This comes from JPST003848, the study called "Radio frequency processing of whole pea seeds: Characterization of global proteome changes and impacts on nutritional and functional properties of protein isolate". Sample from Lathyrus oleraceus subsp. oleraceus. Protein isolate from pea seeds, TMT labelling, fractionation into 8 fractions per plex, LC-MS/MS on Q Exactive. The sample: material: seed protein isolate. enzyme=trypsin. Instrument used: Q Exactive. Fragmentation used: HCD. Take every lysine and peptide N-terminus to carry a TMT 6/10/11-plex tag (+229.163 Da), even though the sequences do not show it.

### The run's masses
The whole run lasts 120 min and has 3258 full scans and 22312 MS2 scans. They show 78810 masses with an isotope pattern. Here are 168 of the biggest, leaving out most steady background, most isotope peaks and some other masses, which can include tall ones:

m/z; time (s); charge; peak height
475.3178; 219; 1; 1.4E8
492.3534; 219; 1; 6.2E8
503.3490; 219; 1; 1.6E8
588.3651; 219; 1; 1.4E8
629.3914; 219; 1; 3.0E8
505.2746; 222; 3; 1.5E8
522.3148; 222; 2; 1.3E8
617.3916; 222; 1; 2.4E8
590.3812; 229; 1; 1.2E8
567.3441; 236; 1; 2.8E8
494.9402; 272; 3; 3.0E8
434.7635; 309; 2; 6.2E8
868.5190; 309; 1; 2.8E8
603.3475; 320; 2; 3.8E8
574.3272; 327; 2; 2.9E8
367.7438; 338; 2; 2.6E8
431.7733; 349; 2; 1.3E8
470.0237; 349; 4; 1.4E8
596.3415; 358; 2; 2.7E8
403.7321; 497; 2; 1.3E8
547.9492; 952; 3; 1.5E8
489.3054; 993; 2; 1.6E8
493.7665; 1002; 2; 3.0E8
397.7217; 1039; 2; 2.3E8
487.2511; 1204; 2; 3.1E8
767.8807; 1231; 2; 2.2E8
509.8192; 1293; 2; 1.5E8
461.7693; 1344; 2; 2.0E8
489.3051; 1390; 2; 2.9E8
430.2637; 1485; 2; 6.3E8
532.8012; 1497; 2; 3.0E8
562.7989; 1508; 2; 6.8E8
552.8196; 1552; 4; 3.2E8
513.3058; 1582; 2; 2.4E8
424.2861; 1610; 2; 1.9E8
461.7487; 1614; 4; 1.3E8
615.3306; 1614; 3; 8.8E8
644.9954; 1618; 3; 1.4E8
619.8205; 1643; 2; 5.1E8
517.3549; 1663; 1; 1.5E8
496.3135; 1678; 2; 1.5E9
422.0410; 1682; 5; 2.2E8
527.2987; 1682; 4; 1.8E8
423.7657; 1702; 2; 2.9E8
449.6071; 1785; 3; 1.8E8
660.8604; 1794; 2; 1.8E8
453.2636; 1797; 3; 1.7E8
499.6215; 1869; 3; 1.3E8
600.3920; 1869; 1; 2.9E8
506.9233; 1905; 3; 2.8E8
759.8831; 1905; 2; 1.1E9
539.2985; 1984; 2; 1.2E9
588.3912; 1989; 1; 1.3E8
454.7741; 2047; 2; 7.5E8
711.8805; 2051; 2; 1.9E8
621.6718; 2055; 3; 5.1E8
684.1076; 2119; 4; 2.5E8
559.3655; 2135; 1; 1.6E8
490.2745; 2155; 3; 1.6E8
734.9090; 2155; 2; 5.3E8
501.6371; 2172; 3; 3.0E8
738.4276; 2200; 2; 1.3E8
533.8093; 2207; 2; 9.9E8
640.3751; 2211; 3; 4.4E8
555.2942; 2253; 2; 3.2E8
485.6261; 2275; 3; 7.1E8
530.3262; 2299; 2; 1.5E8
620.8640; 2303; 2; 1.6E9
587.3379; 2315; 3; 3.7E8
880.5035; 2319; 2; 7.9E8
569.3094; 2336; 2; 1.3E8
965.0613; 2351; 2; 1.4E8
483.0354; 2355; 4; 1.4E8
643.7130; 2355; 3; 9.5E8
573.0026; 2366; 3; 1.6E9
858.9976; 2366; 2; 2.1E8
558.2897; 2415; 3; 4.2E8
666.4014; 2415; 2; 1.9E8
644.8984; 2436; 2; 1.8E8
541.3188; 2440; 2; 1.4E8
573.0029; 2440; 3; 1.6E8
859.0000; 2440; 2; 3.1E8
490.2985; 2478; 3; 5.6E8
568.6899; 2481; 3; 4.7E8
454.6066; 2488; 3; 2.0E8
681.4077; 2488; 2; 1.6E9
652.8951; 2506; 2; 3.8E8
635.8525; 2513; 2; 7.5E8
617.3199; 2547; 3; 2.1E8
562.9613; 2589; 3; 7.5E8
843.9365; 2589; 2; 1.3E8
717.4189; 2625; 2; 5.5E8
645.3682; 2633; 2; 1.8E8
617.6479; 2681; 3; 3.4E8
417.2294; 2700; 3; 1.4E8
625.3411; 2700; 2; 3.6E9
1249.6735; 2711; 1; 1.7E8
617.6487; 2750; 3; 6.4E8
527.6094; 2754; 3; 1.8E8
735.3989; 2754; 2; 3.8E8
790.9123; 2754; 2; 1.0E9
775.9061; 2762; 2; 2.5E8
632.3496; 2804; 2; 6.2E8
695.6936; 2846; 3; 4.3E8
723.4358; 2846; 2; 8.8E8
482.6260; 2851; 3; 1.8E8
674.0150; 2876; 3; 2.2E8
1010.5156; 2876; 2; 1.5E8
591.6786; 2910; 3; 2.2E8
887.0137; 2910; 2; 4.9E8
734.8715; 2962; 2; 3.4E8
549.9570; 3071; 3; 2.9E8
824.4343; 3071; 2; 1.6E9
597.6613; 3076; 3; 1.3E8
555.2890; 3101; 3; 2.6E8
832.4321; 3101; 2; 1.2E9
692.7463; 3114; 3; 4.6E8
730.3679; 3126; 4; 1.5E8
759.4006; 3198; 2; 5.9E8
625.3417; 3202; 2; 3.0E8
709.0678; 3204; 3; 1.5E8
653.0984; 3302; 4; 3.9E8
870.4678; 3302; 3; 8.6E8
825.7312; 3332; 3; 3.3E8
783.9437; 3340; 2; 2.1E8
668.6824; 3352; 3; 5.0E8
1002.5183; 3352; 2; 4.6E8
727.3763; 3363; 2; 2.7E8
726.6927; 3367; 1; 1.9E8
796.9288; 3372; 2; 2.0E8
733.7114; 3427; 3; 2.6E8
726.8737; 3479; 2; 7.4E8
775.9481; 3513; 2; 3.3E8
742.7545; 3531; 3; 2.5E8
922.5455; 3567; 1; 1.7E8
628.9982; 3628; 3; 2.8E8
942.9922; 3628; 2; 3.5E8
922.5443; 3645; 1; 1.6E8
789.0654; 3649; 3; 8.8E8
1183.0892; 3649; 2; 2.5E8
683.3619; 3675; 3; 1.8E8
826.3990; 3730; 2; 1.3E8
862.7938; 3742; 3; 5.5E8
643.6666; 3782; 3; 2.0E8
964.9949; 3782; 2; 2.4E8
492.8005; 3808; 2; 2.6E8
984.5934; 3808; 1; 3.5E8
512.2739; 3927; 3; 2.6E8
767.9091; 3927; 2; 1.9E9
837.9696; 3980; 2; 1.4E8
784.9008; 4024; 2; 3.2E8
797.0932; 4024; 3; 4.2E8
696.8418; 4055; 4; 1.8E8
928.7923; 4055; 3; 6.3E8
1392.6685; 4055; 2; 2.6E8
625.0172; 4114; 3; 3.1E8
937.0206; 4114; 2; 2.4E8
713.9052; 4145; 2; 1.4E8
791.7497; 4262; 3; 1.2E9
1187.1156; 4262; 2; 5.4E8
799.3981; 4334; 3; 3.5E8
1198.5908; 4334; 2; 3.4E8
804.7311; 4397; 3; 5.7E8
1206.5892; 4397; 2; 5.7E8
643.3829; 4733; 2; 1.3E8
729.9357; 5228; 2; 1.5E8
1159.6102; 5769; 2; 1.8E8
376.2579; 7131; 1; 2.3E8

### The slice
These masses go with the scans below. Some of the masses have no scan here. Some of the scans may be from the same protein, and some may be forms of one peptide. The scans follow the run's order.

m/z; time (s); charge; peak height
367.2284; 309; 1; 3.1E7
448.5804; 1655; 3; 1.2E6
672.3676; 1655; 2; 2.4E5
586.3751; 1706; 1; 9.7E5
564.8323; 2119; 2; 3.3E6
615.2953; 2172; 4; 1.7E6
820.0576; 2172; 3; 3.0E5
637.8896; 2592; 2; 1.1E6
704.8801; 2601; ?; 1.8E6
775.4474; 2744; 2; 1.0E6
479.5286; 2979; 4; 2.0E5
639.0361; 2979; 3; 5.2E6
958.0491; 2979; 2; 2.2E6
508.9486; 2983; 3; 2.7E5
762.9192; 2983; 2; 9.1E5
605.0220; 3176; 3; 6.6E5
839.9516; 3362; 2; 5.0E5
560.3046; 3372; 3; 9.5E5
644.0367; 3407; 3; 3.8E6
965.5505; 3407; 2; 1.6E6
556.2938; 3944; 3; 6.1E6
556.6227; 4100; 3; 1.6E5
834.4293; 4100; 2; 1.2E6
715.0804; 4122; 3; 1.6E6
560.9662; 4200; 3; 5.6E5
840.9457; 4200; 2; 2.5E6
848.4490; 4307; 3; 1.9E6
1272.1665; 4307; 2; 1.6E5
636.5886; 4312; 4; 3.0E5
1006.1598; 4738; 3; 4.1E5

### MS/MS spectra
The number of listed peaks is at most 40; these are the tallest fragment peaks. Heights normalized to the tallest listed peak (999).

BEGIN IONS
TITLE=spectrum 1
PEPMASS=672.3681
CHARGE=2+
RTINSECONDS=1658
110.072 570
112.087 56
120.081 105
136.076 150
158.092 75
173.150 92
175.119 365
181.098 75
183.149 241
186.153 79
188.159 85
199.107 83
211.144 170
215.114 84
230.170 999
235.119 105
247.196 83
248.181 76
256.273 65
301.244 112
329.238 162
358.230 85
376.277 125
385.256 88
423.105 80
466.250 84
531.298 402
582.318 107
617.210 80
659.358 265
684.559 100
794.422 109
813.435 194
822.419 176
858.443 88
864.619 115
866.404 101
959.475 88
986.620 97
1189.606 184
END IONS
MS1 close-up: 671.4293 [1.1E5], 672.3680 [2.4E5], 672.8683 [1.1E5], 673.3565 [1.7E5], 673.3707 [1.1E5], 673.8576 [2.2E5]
ID: VSDQYHPIR - 98%
Assigned peaks: {"175.119": "y1", "385.256": "y3", "813.435": "y6", "329.238": "b1", "531.298": "b3", "659.358": "b4", "822.419": "b5", "959.475": "b6", "158.092": "y1-NH3", "301.244": "a1", "794.422": "a5", "183.149": "int(PI-CO)", "211.144": "int(PI)", "235.119": "int(HP)", "110.072": "imm(H)", "112.087": "imm(R-NH3)", "136.076": "imm(Y)", "230.170": "intact tag"}

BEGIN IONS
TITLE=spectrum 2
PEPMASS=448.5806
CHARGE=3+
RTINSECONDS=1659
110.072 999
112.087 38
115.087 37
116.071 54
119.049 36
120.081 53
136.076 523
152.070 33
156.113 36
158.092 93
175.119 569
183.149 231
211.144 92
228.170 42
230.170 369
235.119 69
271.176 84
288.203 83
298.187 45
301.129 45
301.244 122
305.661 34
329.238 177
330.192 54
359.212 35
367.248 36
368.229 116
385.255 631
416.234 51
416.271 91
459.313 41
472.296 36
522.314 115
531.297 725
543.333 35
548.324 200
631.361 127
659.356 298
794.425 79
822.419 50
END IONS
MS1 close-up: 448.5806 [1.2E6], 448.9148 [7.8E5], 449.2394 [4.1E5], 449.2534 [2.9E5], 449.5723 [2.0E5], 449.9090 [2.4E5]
Same neutral mass as scan 1, at another charge and at about the same time. Shared peaks include scan 1's b1, b3, b4, b5, y1 and y3.
ID: VSDQYHPIR - 99%
Assigned peaks: {"175.119": "y1", "288.203": "y2", "385.255": "y3", "522.314": "y4", "329.238": "b1", "416.271": "b2", "531.297": "b3", "659.356": "b4", "822.419": "b5", "158.092": "y1-NH3", "271.176": "y2-NH3", "367.248": "y3-H2O", "368.229": "y3-NH3", "301.244": "a1", "631.361": "a4", "794.425": "a5", "183.149": "int(PI-CO)", "211.144": "int(PI)", "235.119": "int(HP)", "301.129": "int(YH)", "110.072": "imm(H)", "112.087": "imm(R-NH3)", "136.076": "imm(Y)", "230.170": "intact tag"}

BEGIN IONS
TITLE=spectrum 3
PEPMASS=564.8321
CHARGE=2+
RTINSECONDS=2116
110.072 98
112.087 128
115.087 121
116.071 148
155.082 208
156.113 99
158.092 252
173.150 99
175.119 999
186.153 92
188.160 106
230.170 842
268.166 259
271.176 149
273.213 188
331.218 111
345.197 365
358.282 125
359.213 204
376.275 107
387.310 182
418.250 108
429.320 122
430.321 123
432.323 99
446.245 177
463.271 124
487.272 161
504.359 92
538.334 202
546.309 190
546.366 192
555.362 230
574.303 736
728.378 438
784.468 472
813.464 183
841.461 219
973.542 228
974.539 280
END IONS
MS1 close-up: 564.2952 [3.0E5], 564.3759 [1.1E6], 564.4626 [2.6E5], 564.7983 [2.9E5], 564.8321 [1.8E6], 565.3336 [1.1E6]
ID: DTQPGLLR - 99%
Assigned peaks: {"175.119": "y1", "555.362": "y5", "784.468": "y7", "345.197": "b1", "446.245": "b2", "574.303": "b3", "728.378": "b5", "841.461": "b6", "158.092": "y1-NH3", "271.176": "y2-NH3", "538.334": "y5-NH3", "418.250": "a2", "546.309": "a3", "813.464": "a6", "155.082": "int(PG)", "268.166": "int(PGL)", "112.087": "imm(R-NH3)", "230.170": "intact tag"}

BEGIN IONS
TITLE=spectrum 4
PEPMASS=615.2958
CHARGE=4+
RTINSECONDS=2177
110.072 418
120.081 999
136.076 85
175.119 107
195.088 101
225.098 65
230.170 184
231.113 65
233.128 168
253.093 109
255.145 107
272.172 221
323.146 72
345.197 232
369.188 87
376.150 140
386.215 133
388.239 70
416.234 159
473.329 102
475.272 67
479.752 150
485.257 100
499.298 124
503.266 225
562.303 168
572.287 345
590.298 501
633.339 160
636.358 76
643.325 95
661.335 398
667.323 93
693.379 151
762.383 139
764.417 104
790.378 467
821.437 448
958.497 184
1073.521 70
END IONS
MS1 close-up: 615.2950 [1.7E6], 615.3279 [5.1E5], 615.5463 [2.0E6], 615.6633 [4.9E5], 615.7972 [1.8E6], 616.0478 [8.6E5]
ID: DASSAEFSTPYDHGAGHINPR - 99%
Assigned peaks: {"175.119": "y1", "272.172": "y2", "386.215": "y3", "499.298": "y4", "636.358": "y5", "693.379": "y6", "764.417": "y7", "821.437": "y8", "958.497": "y9", "479.752": "y9(2+)", "1073.521": "y10", "667.323": "y12(2+)", "345.197": "b1", "416.234": "b2", "503.266": "b3", "590.298": "b4", "661.335": "b5", "790.378": "b6", "255.145": "y2-NH3", "369.188": "y3-NH3", "485.257": "b3-H2O", "572.287": "b4-H2O", "643.325": "b5-H2O", "388.239": "a2", "475.272": "a3", "562.303": "a4", "633.339": "a5", "762.383": "a6", "195.088": "int(HG)", "225.098": "int(DH-CO)", "253.093": "int(DH)", "323.146": "int(HGAG)", "376.150": "int(PYD)", "110.072": "imm(H)", "120.081": "imm(F)", "136.076": "imm(Y)", "230.170": "intact tag"}

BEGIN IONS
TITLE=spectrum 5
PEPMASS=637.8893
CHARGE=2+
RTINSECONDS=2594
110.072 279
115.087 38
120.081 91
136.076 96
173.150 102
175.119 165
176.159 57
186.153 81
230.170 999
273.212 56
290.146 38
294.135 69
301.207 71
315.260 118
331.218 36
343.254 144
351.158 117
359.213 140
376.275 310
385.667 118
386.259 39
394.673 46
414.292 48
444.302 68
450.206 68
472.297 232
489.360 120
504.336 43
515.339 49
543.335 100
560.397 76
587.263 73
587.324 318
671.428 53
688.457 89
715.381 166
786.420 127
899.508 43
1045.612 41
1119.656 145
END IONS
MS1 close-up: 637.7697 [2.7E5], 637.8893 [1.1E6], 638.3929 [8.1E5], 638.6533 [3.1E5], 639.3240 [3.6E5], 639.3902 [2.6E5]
ID: LEDQALK - 99%
Assigned peaks: {"376.275": "y1", "489.360": "y2", "560.397": "y3", "688.457": "y4", "343.254": "b1", "472.297": "b2", "587.324": "b3", "715.381": "b4", "786.420": "b5", "899.508": "b6", "671.428": "y4-NH3", "315.260": "a1", "444.302": "a2", "230.170": "intact tag"}

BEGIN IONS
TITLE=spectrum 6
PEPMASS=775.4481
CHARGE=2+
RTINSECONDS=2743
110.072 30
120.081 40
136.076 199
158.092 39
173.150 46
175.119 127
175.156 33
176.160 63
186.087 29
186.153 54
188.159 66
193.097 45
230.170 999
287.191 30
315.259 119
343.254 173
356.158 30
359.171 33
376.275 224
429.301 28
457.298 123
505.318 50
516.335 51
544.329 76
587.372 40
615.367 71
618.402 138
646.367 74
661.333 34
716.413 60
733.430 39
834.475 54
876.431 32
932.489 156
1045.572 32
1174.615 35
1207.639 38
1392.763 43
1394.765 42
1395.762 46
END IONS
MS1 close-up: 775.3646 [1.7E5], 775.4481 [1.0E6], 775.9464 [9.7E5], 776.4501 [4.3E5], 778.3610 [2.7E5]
ID: LNSATTDLEK - 99%
Assigned peaks: {"376.275": "y1", "505.318": "y2", "618.402": "y3", "733.430": "y4", "834.475": "y5", "1207.639": "y9", "343.254": "b1", "457.298": "b2", "544.329": "b3", "615.367": "b4", "716.413": "b5", "932.489": "b7", "1045.572": "b8", "1174.615": "b9", "315.259": "a1", "429.301": "a2", "516.335": "a3", "587.372": "a4", "230.170": "intact tag"}

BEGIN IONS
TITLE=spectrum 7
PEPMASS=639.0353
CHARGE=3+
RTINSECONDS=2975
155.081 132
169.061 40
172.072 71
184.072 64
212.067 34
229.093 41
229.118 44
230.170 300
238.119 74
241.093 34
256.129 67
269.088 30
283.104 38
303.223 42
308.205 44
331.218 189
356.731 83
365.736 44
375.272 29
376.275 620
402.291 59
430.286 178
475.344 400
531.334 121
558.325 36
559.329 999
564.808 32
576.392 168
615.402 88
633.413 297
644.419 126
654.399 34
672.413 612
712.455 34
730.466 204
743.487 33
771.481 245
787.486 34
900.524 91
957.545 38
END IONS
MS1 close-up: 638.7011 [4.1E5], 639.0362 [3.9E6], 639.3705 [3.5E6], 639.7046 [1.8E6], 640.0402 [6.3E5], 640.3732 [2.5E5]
ID: TVEIVEGNGGPGTVK - 99%
Assigned peaks: {"376.275": "y1", "475.344": "y2", "576.392": "y3", "633.413": "y4", "730.466": "y5", "365.736": "y5(2+)", "787.486": "y6", "331.218": "b1", "430.286": "b2", "559.329": "b3", "672.413": "b4", "771.481": "b5", "900.524": "b6", "957.545": "b7", "615.402": "y4-H2O", "308.205": "y4-H2O(2+)", "712.455": "y5-H2O", "356.731": "y5-H2O(2+)", "654.399": "b4-H2O", "303.223": "a1", "402.291": "a2", "531.334": "a3", "644.419": "a4", "743.487": "a5", "155.081": "int(GP)", "172.072": "int(GN)", "229.093": "int(GNG)", "229.118": "int(VE)", "238.119": "int(PGT-H2O)", "256.129": "int(PGT)", "230.170": "intact tag"}

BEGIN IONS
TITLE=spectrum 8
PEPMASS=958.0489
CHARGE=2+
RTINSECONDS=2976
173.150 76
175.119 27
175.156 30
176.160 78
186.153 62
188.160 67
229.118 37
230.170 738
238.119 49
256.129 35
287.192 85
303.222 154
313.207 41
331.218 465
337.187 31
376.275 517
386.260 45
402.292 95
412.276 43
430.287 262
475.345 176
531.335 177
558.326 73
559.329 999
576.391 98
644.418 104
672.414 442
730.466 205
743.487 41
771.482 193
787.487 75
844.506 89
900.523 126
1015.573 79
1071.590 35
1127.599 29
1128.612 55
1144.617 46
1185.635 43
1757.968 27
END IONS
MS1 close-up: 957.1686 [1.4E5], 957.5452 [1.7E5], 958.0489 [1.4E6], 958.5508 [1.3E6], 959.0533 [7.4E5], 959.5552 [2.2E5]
The same neutral mass as scan 7, at another charge and at about the same time. Shared peaks include scan 7's b4, b5, b6, y1, y2, y3, y5 and y6.
ID: TVEIVEGNGGPGTVK - 99%
Assigned peaks: {"376.275": "y1", "475.345": "y2", "576.391": "y3", "730.466": "y5", "787.487": "y6", "844.506": "y7", "1015.573": "y9", "1144.617": "y10", "331.218": "b1", "430.287": "b2", "559.329": "b3", "672.414": "b4", "771.482": "b5", "900.523": "b6", "1071.590": "b8", "1128.612": "b9", "1185.635": "b10", "1127.599": "y10-NH3", "412.276": "b2-H2O", "303.222": "a1", "402.292": "a2", "531.335": "a3", "644.418": "a4", "743.487": "a5", "229.118": "int(VE)", "238.119": "int(PGT-H2O)", "256.129": "int(PGT)", "230.170": "intact tag"}

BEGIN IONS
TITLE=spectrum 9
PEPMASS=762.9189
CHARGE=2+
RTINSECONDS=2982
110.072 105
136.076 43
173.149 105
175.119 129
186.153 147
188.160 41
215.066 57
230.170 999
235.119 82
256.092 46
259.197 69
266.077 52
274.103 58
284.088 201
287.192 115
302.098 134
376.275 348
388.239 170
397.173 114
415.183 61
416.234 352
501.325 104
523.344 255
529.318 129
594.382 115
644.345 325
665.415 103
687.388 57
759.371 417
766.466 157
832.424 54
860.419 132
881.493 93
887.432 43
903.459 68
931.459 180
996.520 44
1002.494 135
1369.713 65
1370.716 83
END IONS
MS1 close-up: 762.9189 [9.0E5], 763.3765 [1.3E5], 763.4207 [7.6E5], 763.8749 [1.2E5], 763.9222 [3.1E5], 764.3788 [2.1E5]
ID: GELDDTAAFK - 99%
Assigned peaks: {"376.275": "y1", "523.344": "y2", "594.382": "y3", "665.415": "y4", "766.466": "y5", "881.493": "y6", "996.520": "y7", "287.192": "b1", "416.234": "b2", "529.318": "b3", "644.345": "b4", "759.371": "b5", "860.419": "b6", "931.459": "b7", "1002.494": "b8", "259.197": "a1", "388.239": "a2", "501.325": "a3", "832.424": "a6", "903.459": "a7", "230.170": "intact tag"}

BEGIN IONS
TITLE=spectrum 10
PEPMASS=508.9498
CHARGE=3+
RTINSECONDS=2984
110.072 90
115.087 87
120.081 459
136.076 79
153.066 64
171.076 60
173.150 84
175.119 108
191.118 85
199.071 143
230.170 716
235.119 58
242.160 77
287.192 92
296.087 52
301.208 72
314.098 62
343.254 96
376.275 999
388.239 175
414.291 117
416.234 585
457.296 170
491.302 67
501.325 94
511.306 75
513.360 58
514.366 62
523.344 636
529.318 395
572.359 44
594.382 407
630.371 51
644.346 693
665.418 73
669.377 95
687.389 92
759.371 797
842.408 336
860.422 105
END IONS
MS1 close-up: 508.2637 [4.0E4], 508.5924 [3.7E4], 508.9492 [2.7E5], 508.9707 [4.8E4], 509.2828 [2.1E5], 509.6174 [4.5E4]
Same neutral mass as scan 9, at another charge and at about the same time. Recurring here: scan 9's b3, b4, b5, b6, y1, y2, y3 and y4.
ID: GELDDTAAFK - 99%
Assigned peaks: {"376.275": "y1", "523.344": "y2", "594.382": "y3", "665.418": "y4", "287.192": "b1", "416.234": "b2", "529.318": "b3", "644.346": "b4", "759.371": "b5", "860.422": "b6", "511.306": "b3-H2O", "842.408": "b6-H2O", "388.239": "a2", "501.325": "a3", "120.081": "imm(F)", "230.170": "intact tag"}

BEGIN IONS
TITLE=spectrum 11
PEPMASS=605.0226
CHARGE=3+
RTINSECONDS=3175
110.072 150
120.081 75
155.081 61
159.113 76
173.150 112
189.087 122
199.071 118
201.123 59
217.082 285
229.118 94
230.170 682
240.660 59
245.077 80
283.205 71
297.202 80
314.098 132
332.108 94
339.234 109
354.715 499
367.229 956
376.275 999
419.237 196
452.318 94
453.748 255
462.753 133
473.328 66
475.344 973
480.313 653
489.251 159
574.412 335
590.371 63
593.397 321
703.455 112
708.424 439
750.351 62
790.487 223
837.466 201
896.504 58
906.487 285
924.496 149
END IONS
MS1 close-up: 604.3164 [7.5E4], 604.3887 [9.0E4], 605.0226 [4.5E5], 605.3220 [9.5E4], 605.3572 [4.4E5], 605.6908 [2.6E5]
ID: HILDESVSEVVK - 99%
Assigned peaks: {"376.275": "y1", "475.344": "y2", "574.412": "y3", "703.455": "y4", "790.487": "y5", "367.229": "b1", "480.313": "b2", "240.660": "b2(2+)", "593.397": "b3", "297.202": "b3(2+)", "708.424": "b4", "354.715": "b4(2+)", "837.466": "b5", "419.237": "b5(2+)", "924.496": "b6", "462.753": "b6(2+)", "906.487": "b6-H2O", "453.748": "b6-H2O(2+)", "339.234": "a1", "452.318": "a2", "896.504": "a6", "189.087": "int(ES-CO)", "199.071": "int(ES-H2O)", "201.123": "int(LD-CO)", "217.082": "int(ES)", "229.118": "int(LD)", "245.077": "int(DE)", "314.098": "int(DES-H2O)", "332.108": "int(DES)", "110.072": "imm(H)", "230.170": "intact tag"}

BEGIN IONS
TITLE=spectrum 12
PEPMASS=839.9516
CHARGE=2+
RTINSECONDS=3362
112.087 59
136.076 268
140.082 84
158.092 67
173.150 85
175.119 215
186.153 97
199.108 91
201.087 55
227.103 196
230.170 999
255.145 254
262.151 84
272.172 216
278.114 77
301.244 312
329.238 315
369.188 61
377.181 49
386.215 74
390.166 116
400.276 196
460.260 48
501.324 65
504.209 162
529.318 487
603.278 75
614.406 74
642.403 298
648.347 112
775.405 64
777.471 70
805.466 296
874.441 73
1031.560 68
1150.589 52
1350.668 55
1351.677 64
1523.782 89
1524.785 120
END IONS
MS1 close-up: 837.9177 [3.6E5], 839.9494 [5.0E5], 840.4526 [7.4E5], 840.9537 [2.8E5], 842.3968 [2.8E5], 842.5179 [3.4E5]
ID: VAELYPEYNVPR - 95%
Assigned peaks: {"175.119": "y1", "272.172": "y2", "648.347": "y5", "874.441": "y7", "1150.589": "y9", "1350.668": "y11", "329.238": "b1", "400.276": "b2", "529.318": "b3", "642.403": "b4", "805.466": "b5", "1031.560": "b7", "158.092": "y1-NH3", "255.145": "y2-NH3", "301.244": "a1", "501.324": "a3", "614.406": "a4", "777.471": "a5", "199.108": "int(PE-CO)", "201.087": "int(AE)", "227.103": "int(PE)", "278.114": "int(YN)", "377.181": "int(YNV)", "390.166": "int(YPE)", "504.209": "int(PEYN)", "603.278": "int(PEYNV)", "112.087": "imm(R-NH3)", "136.076": "imm(Y)", "230.170": "intact tag", "1351.677": "y11 M+1"}

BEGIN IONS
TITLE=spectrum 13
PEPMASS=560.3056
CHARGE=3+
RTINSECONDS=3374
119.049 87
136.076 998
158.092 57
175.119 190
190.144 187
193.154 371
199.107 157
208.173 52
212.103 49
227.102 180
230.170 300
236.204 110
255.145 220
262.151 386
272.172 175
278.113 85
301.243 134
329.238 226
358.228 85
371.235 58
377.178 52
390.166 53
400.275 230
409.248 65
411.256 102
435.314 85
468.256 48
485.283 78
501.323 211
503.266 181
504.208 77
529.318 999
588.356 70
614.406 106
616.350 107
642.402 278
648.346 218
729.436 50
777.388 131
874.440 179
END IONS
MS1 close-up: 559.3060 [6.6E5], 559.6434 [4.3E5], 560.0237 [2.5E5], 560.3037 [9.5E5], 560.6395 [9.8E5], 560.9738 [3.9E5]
The same neutral mass as scan 12, in a different charge state and at about the same time. Shared peaks include that scan's b1, b2, b3, b4, y1, y2, y5 and y7.
ID: VAELYPEYNVPR - 99%
Assigned peaks: {"175.119": "y1", "272.172": "y2", "371.235": "y3", "485.283": "y4", "648.346": "y5", "777.388": "y6", "874.440": "y7", "329.238": "b1", "400.275": "b2", "529.318": "b3", "642.402": "b4", "158.092": "y1-NH3", "255.145": "y2-NH3", "468.256": "y4-NH3", "301.243": "a1", "501.323": "a3", "614.406": "a4", "199.107": "int(PE-CO)", "227.102": "int(PE)", "278.113": "int(YN)", "390.166": "int(YPE)", "504.208": "int(PEYN)", "136.076": "imm(Y)", "230.170": "intact tag"}

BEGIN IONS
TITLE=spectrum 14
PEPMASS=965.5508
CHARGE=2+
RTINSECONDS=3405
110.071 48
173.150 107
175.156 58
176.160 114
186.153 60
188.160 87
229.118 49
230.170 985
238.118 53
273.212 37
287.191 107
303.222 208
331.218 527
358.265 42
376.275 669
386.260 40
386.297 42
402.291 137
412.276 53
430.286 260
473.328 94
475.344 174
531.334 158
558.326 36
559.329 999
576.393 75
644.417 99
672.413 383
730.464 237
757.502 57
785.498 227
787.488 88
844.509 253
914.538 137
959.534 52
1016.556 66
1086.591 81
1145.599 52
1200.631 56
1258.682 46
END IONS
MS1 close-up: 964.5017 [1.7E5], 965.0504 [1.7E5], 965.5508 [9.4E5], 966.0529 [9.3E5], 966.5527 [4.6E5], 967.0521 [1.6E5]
ID: TVEILEGN[Deamidated]GGPGTVK - 99%
Assigned peaks: {"376.275": "y1", "475.344": "y2", "576.393": "y3", "730.464": "y5", "787.488": "y6", "844.509": "y7", "959.534": "y8", "1016.556": "y9", "1145.599": "y10", "1258.682": "y11", "331.218": "b1", "430.286": "b2", "559.329": "b3", "672.413": "b4", "785.498": "b5", "914.538": "b6", "1086.591": "b8", "1200.631": "b10", "358.265": "y1-H2O", "412.276": "b2-H2O", "303.222": "a1", "402.291": "a2", "531.334": "a3", "644.417": "a4", "757.502": "a5", "229.118": "int(VE)", "230.170": "intact tag"}

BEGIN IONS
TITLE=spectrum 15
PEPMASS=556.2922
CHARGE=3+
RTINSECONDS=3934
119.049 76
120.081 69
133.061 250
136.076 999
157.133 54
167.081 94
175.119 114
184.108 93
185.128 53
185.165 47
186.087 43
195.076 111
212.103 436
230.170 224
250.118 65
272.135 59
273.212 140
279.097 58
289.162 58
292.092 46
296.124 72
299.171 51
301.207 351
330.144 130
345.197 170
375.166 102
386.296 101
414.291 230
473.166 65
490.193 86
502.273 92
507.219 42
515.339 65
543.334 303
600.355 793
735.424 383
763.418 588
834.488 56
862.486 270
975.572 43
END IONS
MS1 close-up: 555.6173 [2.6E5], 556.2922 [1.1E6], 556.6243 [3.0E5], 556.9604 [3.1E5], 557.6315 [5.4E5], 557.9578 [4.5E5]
ID: AIEGYVLANPNYN - 99%
Assigned peaks: {"133.061": "y1", "296.124": "y2", "507.219": "y4", "301.207": "b1", "414.291": "b2", "543.334": "b3", "600.355": "b4", "763.418": "b5", "862.486": "b6", "975.572": "b7", "279.097": "y2-NH3", "490.193": "y4-NH3", "273.212": "a1", "386.296": "a2", "515.339": "a3", "735.424": "a5", "834.488": "a6", "157.133": "int(LA-CO)", "184.108": "int(NP-CO)", "185.128": "int(LA)", "186.087": "int(AN)", "212.103": "int(NP)", "299.171": "int(LAN)", "375.166": "int(PNY)", "136.076": "imm(Y)", "230.170": "intact tag"}

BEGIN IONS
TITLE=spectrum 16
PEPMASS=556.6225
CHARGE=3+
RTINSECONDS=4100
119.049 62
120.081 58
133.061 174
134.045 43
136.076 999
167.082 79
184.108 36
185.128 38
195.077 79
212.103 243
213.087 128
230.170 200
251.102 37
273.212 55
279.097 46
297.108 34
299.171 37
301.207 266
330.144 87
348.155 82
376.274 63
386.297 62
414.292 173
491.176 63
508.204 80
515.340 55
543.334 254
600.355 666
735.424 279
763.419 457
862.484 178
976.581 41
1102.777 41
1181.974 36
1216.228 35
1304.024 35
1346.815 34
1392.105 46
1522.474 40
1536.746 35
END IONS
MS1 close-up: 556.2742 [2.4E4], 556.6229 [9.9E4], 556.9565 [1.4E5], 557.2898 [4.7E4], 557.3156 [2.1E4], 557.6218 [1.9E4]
Relative to scan 15, the neutral mass is about 0.99 Da heavier. The peaks in common include scan 15's b1, b2, b3, b4, b5 and b6. Moved by the same mass: scan 15's y2 to 297.108, y4 to 508.204.
ID: AIEGYVLANPNYN[Deamidated] - 85%; alternatively AIEGYVLANPN[Deamidated]YN - 10%
Assigned peaks, taking the likeliest candidate: {"134.045": "y1", "297.108": "y2", "508.204": "y4", "301.207": "b1", "414.292": "b2", "543.334": "b3", "600.355": "b4", "763.419": "b5", "862.484": "b6", "279.097": "y2-H2O", "491.176": "y4-NH3", "273.212": "a1", "386.297": "a2", "515.340": "a3", "735.424": "a5", "184.108": "int(NP-CO)", "185.128": "int(LA)", "212.103": "int(NP)", "299.171": "int(LAN)", "136.076": "imm(Y)", "230.170": "intact tag"}

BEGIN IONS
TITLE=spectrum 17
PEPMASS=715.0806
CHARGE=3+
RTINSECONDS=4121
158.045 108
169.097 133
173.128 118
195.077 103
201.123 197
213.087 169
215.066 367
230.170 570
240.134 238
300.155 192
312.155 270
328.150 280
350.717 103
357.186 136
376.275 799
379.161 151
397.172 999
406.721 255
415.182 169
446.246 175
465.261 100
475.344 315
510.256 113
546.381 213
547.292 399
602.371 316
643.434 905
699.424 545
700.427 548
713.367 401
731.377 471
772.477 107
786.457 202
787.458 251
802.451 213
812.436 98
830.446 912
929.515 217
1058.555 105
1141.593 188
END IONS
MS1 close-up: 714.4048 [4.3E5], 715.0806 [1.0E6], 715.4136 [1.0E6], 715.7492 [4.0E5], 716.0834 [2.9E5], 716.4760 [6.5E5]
ID: SETPSVVETVLEPAVK - 99%
Assigned peaks: {"376.275": "y1", "475.344": "y2", "546.381": "y3", "643.434": "y4", "772.477": "y5", "446.246": "b2", "547.292": "b3", "731.377": "b5", "830.446": "b6", "929.515": "b7", "1058.555": "b8", "713.367": "b5-H2O", "812.436": "b6-H2O", "1141.593": "b9-H2O", "802.451": "a6", "169.097": "int(PA)", "173.128": "int(TV-CO)", "201.123": "int(TV)", "328.150": "int(ETP)", "415.182": "int(ETPS)", "230.170": "intact tag"}

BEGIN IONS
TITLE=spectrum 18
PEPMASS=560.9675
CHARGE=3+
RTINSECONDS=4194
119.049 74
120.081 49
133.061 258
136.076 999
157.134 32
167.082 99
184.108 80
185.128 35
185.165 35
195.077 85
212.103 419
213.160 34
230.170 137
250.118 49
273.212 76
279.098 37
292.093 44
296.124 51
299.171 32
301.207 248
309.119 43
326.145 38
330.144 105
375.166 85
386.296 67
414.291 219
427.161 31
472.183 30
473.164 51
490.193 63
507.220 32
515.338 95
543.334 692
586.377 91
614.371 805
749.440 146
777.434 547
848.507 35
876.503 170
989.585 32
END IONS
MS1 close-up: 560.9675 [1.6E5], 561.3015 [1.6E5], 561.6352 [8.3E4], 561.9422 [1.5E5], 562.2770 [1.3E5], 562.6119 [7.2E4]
ID: AIEAYVLANPNYN - 99%
Assigned peaks: {"133.061": "y1", "296.124": "y2", "507.220": "y4", "301.207": "b1", "414.291": "b2", "543.334": "b3", "614.371": "b4", "777.434": "b5", "876.503": "b6", "989.585": "b7", "279.098": "y2-NH3", "490.193": "y4-NH3", "273.212": "a1", "386.296": "a2", "515.338": "a3", "586.377": "a4", "749.440": "a5", "848.507": "a6", "157.134": "int(LA-CO)", "184.108": "int(NP-CO)", "185.128": "int(LA)", "185.165": "int(VL-CO)", "212.103": "int(NP)", "213.160": "int(VL)", "299.171": "int(LAN)", "326.145": "int(NPN)", "375.166": "int(PNY)", "136.076": "imm(Y)", "230.170": "intact tag"}

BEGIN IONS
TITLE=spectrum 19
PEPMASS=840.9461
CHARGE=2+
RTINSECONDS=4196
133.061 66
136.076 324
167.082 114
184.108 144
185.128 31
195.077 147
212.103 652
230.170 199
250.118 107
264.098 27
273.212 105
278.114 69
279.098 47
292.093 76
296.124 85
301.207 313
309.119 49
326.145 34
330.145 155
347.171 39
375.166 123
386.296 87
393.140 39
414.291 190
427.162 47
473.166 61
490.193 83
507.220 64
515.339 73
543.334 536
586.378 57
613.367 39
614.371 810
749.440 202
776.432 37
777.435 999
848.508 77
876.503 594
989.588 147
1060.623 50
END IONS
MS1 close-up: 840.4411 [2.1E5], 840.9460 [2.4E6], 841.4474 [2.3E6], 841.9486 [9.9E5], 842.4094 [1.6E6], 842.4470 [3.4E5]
Same neutral mass as scan 18, in a different charge state and at about the same time. Shared peaks include that scan's b3, b4, b5, b6, b7, y1, y2 and y4.
ID: AIEAYVLANPNYN - 99%
Assigned peaks: {"133.061": "y1", "296.124": "y2", "507.220": "y4", "301.207": "b1", "414.291": "b2", "543.334": "b3", "614.371": "b4", "777.435": "b5", "876.503": "b6", "989.588": "b7", "1060.623": "b8", "278.114": "y2-H2O", "279.098": "y2-NH3", "393.140": "y3-NH3", "490.193": "y4-NH3", "273.212": "a1", "386.296": "a2", "515.339": "a3", "586.378": "a4", "749.440": "a5", "848.508": "a6", "184.108": "int(NP-CO)", "185.128": "int(LA)", "212.103": "int(NP)", "326.145": "int(NPN)", "375.166": "int(PNY)", "136.076": "imm(Y)", "230.170": "intact tag"}

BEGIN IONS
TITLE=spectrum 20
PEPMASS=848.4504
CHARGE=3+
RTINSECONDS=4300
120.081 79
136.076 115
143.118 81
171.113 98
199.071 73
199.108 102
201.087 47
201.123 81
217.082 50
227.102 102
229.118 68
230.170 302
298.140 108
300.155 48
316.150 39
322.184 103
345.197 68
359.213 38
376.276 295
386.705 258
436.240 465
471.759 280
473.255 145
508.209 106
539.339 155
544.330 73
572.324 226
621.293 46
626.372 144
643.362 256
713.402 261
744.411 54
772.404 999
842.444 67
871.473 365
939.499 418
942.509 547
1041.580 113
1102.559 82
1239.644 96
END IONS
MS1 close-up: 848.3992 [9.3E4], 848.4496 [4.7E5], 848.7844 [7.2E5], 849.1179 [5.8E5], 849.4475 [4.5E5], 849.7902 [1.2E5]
ID: DQVAEVAVESLAYPESSYK - 99%
Assigned peaks: {"376.276": "y1", "539.339": "y2", "626.372": "y3", "713.402": "y4", "842.444": "y5", "939.499": "y6", "1102.559": "y7", "345.197": "b1", "473.255": "b2", "572.324": "b3", "643.362": "b4", "772.404": "b5", "871.473": "b6", "942.509": "b7", "1041.580": "b8", "1239.644": "b10-H2O", "544.330": "a3", "744.411": "a5", "143.118": "int(VA-CO)", "171.113": "int(VA)", "199.071": "int(ES-H2O)", "199.108": "int(PE-CO)", "201.087": "int(AE)", "201.123": "int(SL)", "217.082": "int(ES)", "227.102": "int(PE)", "229.118": "int(EV)", "298.140": "int(VES-H2O)", "300.155": "int(VAE)", "316.150": "int(VES)", "136.076": "imm(Y)", "230.170": "intact tag"}

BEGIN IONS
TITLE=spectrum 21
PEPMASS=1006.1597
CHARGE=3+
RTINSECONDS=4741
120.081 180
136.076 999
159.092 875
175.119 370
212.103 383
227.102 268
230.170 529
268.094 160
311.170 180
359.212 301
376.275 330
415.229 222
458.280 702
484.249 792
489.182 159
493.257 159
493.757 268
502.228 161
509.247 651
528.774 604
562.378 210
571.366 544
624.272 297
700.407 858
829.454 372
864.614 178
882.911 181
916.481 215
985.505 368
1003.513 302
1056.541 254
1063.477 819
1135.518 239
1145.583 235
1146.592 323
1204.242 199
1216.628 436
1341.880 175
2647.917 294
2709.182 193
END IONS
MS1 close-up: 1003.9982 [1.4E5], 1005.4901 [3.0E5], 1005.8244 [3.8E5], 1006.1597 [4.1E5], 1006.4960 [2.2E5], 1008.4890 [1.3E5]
ID: EVLEESSAAAYWTTLAPNVEDYNGR isolated at M+2 - 99%
Assigned peaks: {"175.119": "y1", "509.247": "y4", "624.272": "y5", "1063.477": "y9", "359.212": "b1", "458.280": "b2", "571.366": "b3", "700.407": "b4", "829.454": "b5", "916.481": "b6", "1003.513": "b7", "1145.583": "b9", "1216.628": "b10", "985.505": "b7-H2O", "1056.541": "b8-H2O", "212.103": "int(PN)", "311.170": "int(PNV)", "136.076": "imm(Y)", "159.092": "imm(W)", "230.170": "intact tag", "1146.592": "b9 M+1"}

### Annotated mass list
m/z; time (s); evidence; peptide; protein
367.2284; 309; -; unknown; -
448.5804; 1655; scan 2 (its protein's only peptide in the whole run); VSDQYHPIR; E3 ubiquitin-protein ligase tom1 (A0A9D4VMD6) (rests on one peptide)
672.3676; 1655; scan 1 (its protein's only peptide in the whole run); VSDQYHPIR; E3 ubiquitin-protein ligase tom1 (A0A9D4VMD6) (rests on one peptide)
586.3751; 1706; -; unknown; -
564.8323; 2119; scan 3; DTQPGLLR; NAD-dependent epimerase/dehydratase domain-containing protein (A0A9D4W9Y0)
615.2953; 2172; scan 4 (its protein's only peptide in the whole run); DASSAEFSTPYDHGAGHINPR; Subtilisin-like protease SBT1.3 (A0A9D5AAG4) (rests on one peptide)
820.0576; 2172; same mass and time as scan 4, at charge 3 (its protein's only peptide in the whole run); DASSAEFSTPYDHGAGHINPR; Subtilisin-like protease SBT1.3 (A0A9D5AAG4) (rests on one peptide)
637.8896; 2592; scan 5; LEDQALK; AAA+ ATPase domain-containing protein (A0A9D4VH48)
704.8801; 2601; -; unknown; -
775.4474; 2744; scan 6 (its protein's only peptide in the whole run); LNSATTDLEK; ATP synthase subunit delta', mitochondrial (Q41000) (rests on one peptide)
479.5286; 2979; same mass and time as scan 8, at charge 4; TVEIVEGNGGPGTVK; a variant or close relative of ABA-responsive protein ABR18 (Q06930)
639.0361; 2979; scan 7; TVEIVEGNGGPGTVK; a variant or close relative of ABA-responsive protein ABR18 (Q06930)
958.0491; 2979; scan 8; TVEIVEGNGGPGTVK; a variant or close relative of ABA-responsive protein ABR18 (Q06930)
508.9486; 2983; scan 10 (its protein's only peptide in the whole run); GELDDTAAFK; ATP citrate synthase (A0A9D4YG27) (rests on one peptide)
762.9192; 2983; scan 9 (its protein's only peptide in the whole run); GELDDTAAFK; ATP citrate synthase (A0A9D4YG27) (rests on one peptide)
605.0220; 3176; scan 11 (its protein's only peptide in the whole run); HILDESVSEVVK; Signal peptidase complex subunit 2 (A0A9D5B9L4) (rests on one peptide)
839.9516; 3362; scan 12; VAELYPEYNVPR; NAD-dependent epimerase/dehydratase domain-containing protein (A0A9D4W9Y0)
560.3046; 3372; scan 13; VAELYPEYNVPR; NAD-dependent epimerase/dehydratase domain-containing protein (A0A9D4W9Y0)
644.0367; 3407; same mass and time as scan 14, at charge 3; TVEILEGN[Deamidated]GGPGTVK; ABA-responsive protein ABR18 (Q06930)
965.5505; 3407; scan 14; TVEILEGN[Deamidated]GGPGTVK; ABA-responsive protein ABR18 (Q06930)
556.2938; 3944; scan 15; AIEGYVLANPNYN; a variant or close relative of ABA-responsive protein ABR18 (Q06930)
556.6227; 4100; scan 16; AIEGYVLANPNYN[Deamidated] (site uncertain); a variant or close relative of ABA-responsive protein ABR18 (Q06930)
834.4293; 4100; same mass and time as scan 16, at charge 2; AIEGYVLANPNYN[Deamidated] (site uncertain); a variant or close relative of ABA-responsive protein ABR18 (Q06930)
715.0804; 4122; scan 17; SETPSVVETVLEPAVK; AAA+ ATPase domain-containing protein (A0A9D4VH48)
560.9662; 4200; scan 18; AIEAYVLANPNYN; ABA-responsive protein ABR18 (Q06930)
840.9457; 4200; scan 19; AIEAYVLANPNYN; ABA-responsive protein ABR18 (Q06930)
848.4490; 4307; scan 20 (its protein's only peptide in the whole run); DQVAEVAVESLAYPESSYK; NAD(P)-binding domain-containing protein (A0A9D4X7J3) (rests on one peptide)
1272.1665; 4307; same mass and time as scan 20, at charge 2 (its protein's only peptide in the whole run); DQVAEVAVESLAYPESSYK; NAD(P)-binding domain-containing protein (A0A9D4X7J3) (rests on one peptide)
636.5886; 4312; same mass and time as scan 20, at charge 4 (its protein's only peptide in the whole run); DQVAEVAVESLAYPESSYK; NAD(P)-binding domain-containing protein (A0A9D4X7J3) (rests on one peptide)
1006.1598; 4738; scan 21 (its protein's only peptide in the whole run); EVLEESSAAAYWTTLAPNVEDYNGR isolated at M+2; Senescence domain-containing protein (A0A9D4VPY0) (rests on one peptide)

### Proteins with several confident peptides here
- Scans 3, 12 and 13: 2 peptides of NAD-dependent epimerase/dehydratase domain-containing protein (KIW84_063590, A0A9D4W9Y0). These scans cover residues 284-295 and 299-306 of its 342 residues.
- Scans 5 and 17: 2 peptides of AAA+ ATPase domain-containing protein (KIW84_070795, A0A9D4VH48). These scans cover residues 445-467 of its 862 residues.
- Scans 7, 8, 14, 15, 16, 18 and 19: 4 peptides of ABA-responsive protein ABR18 (Q06930) or of its close relatives.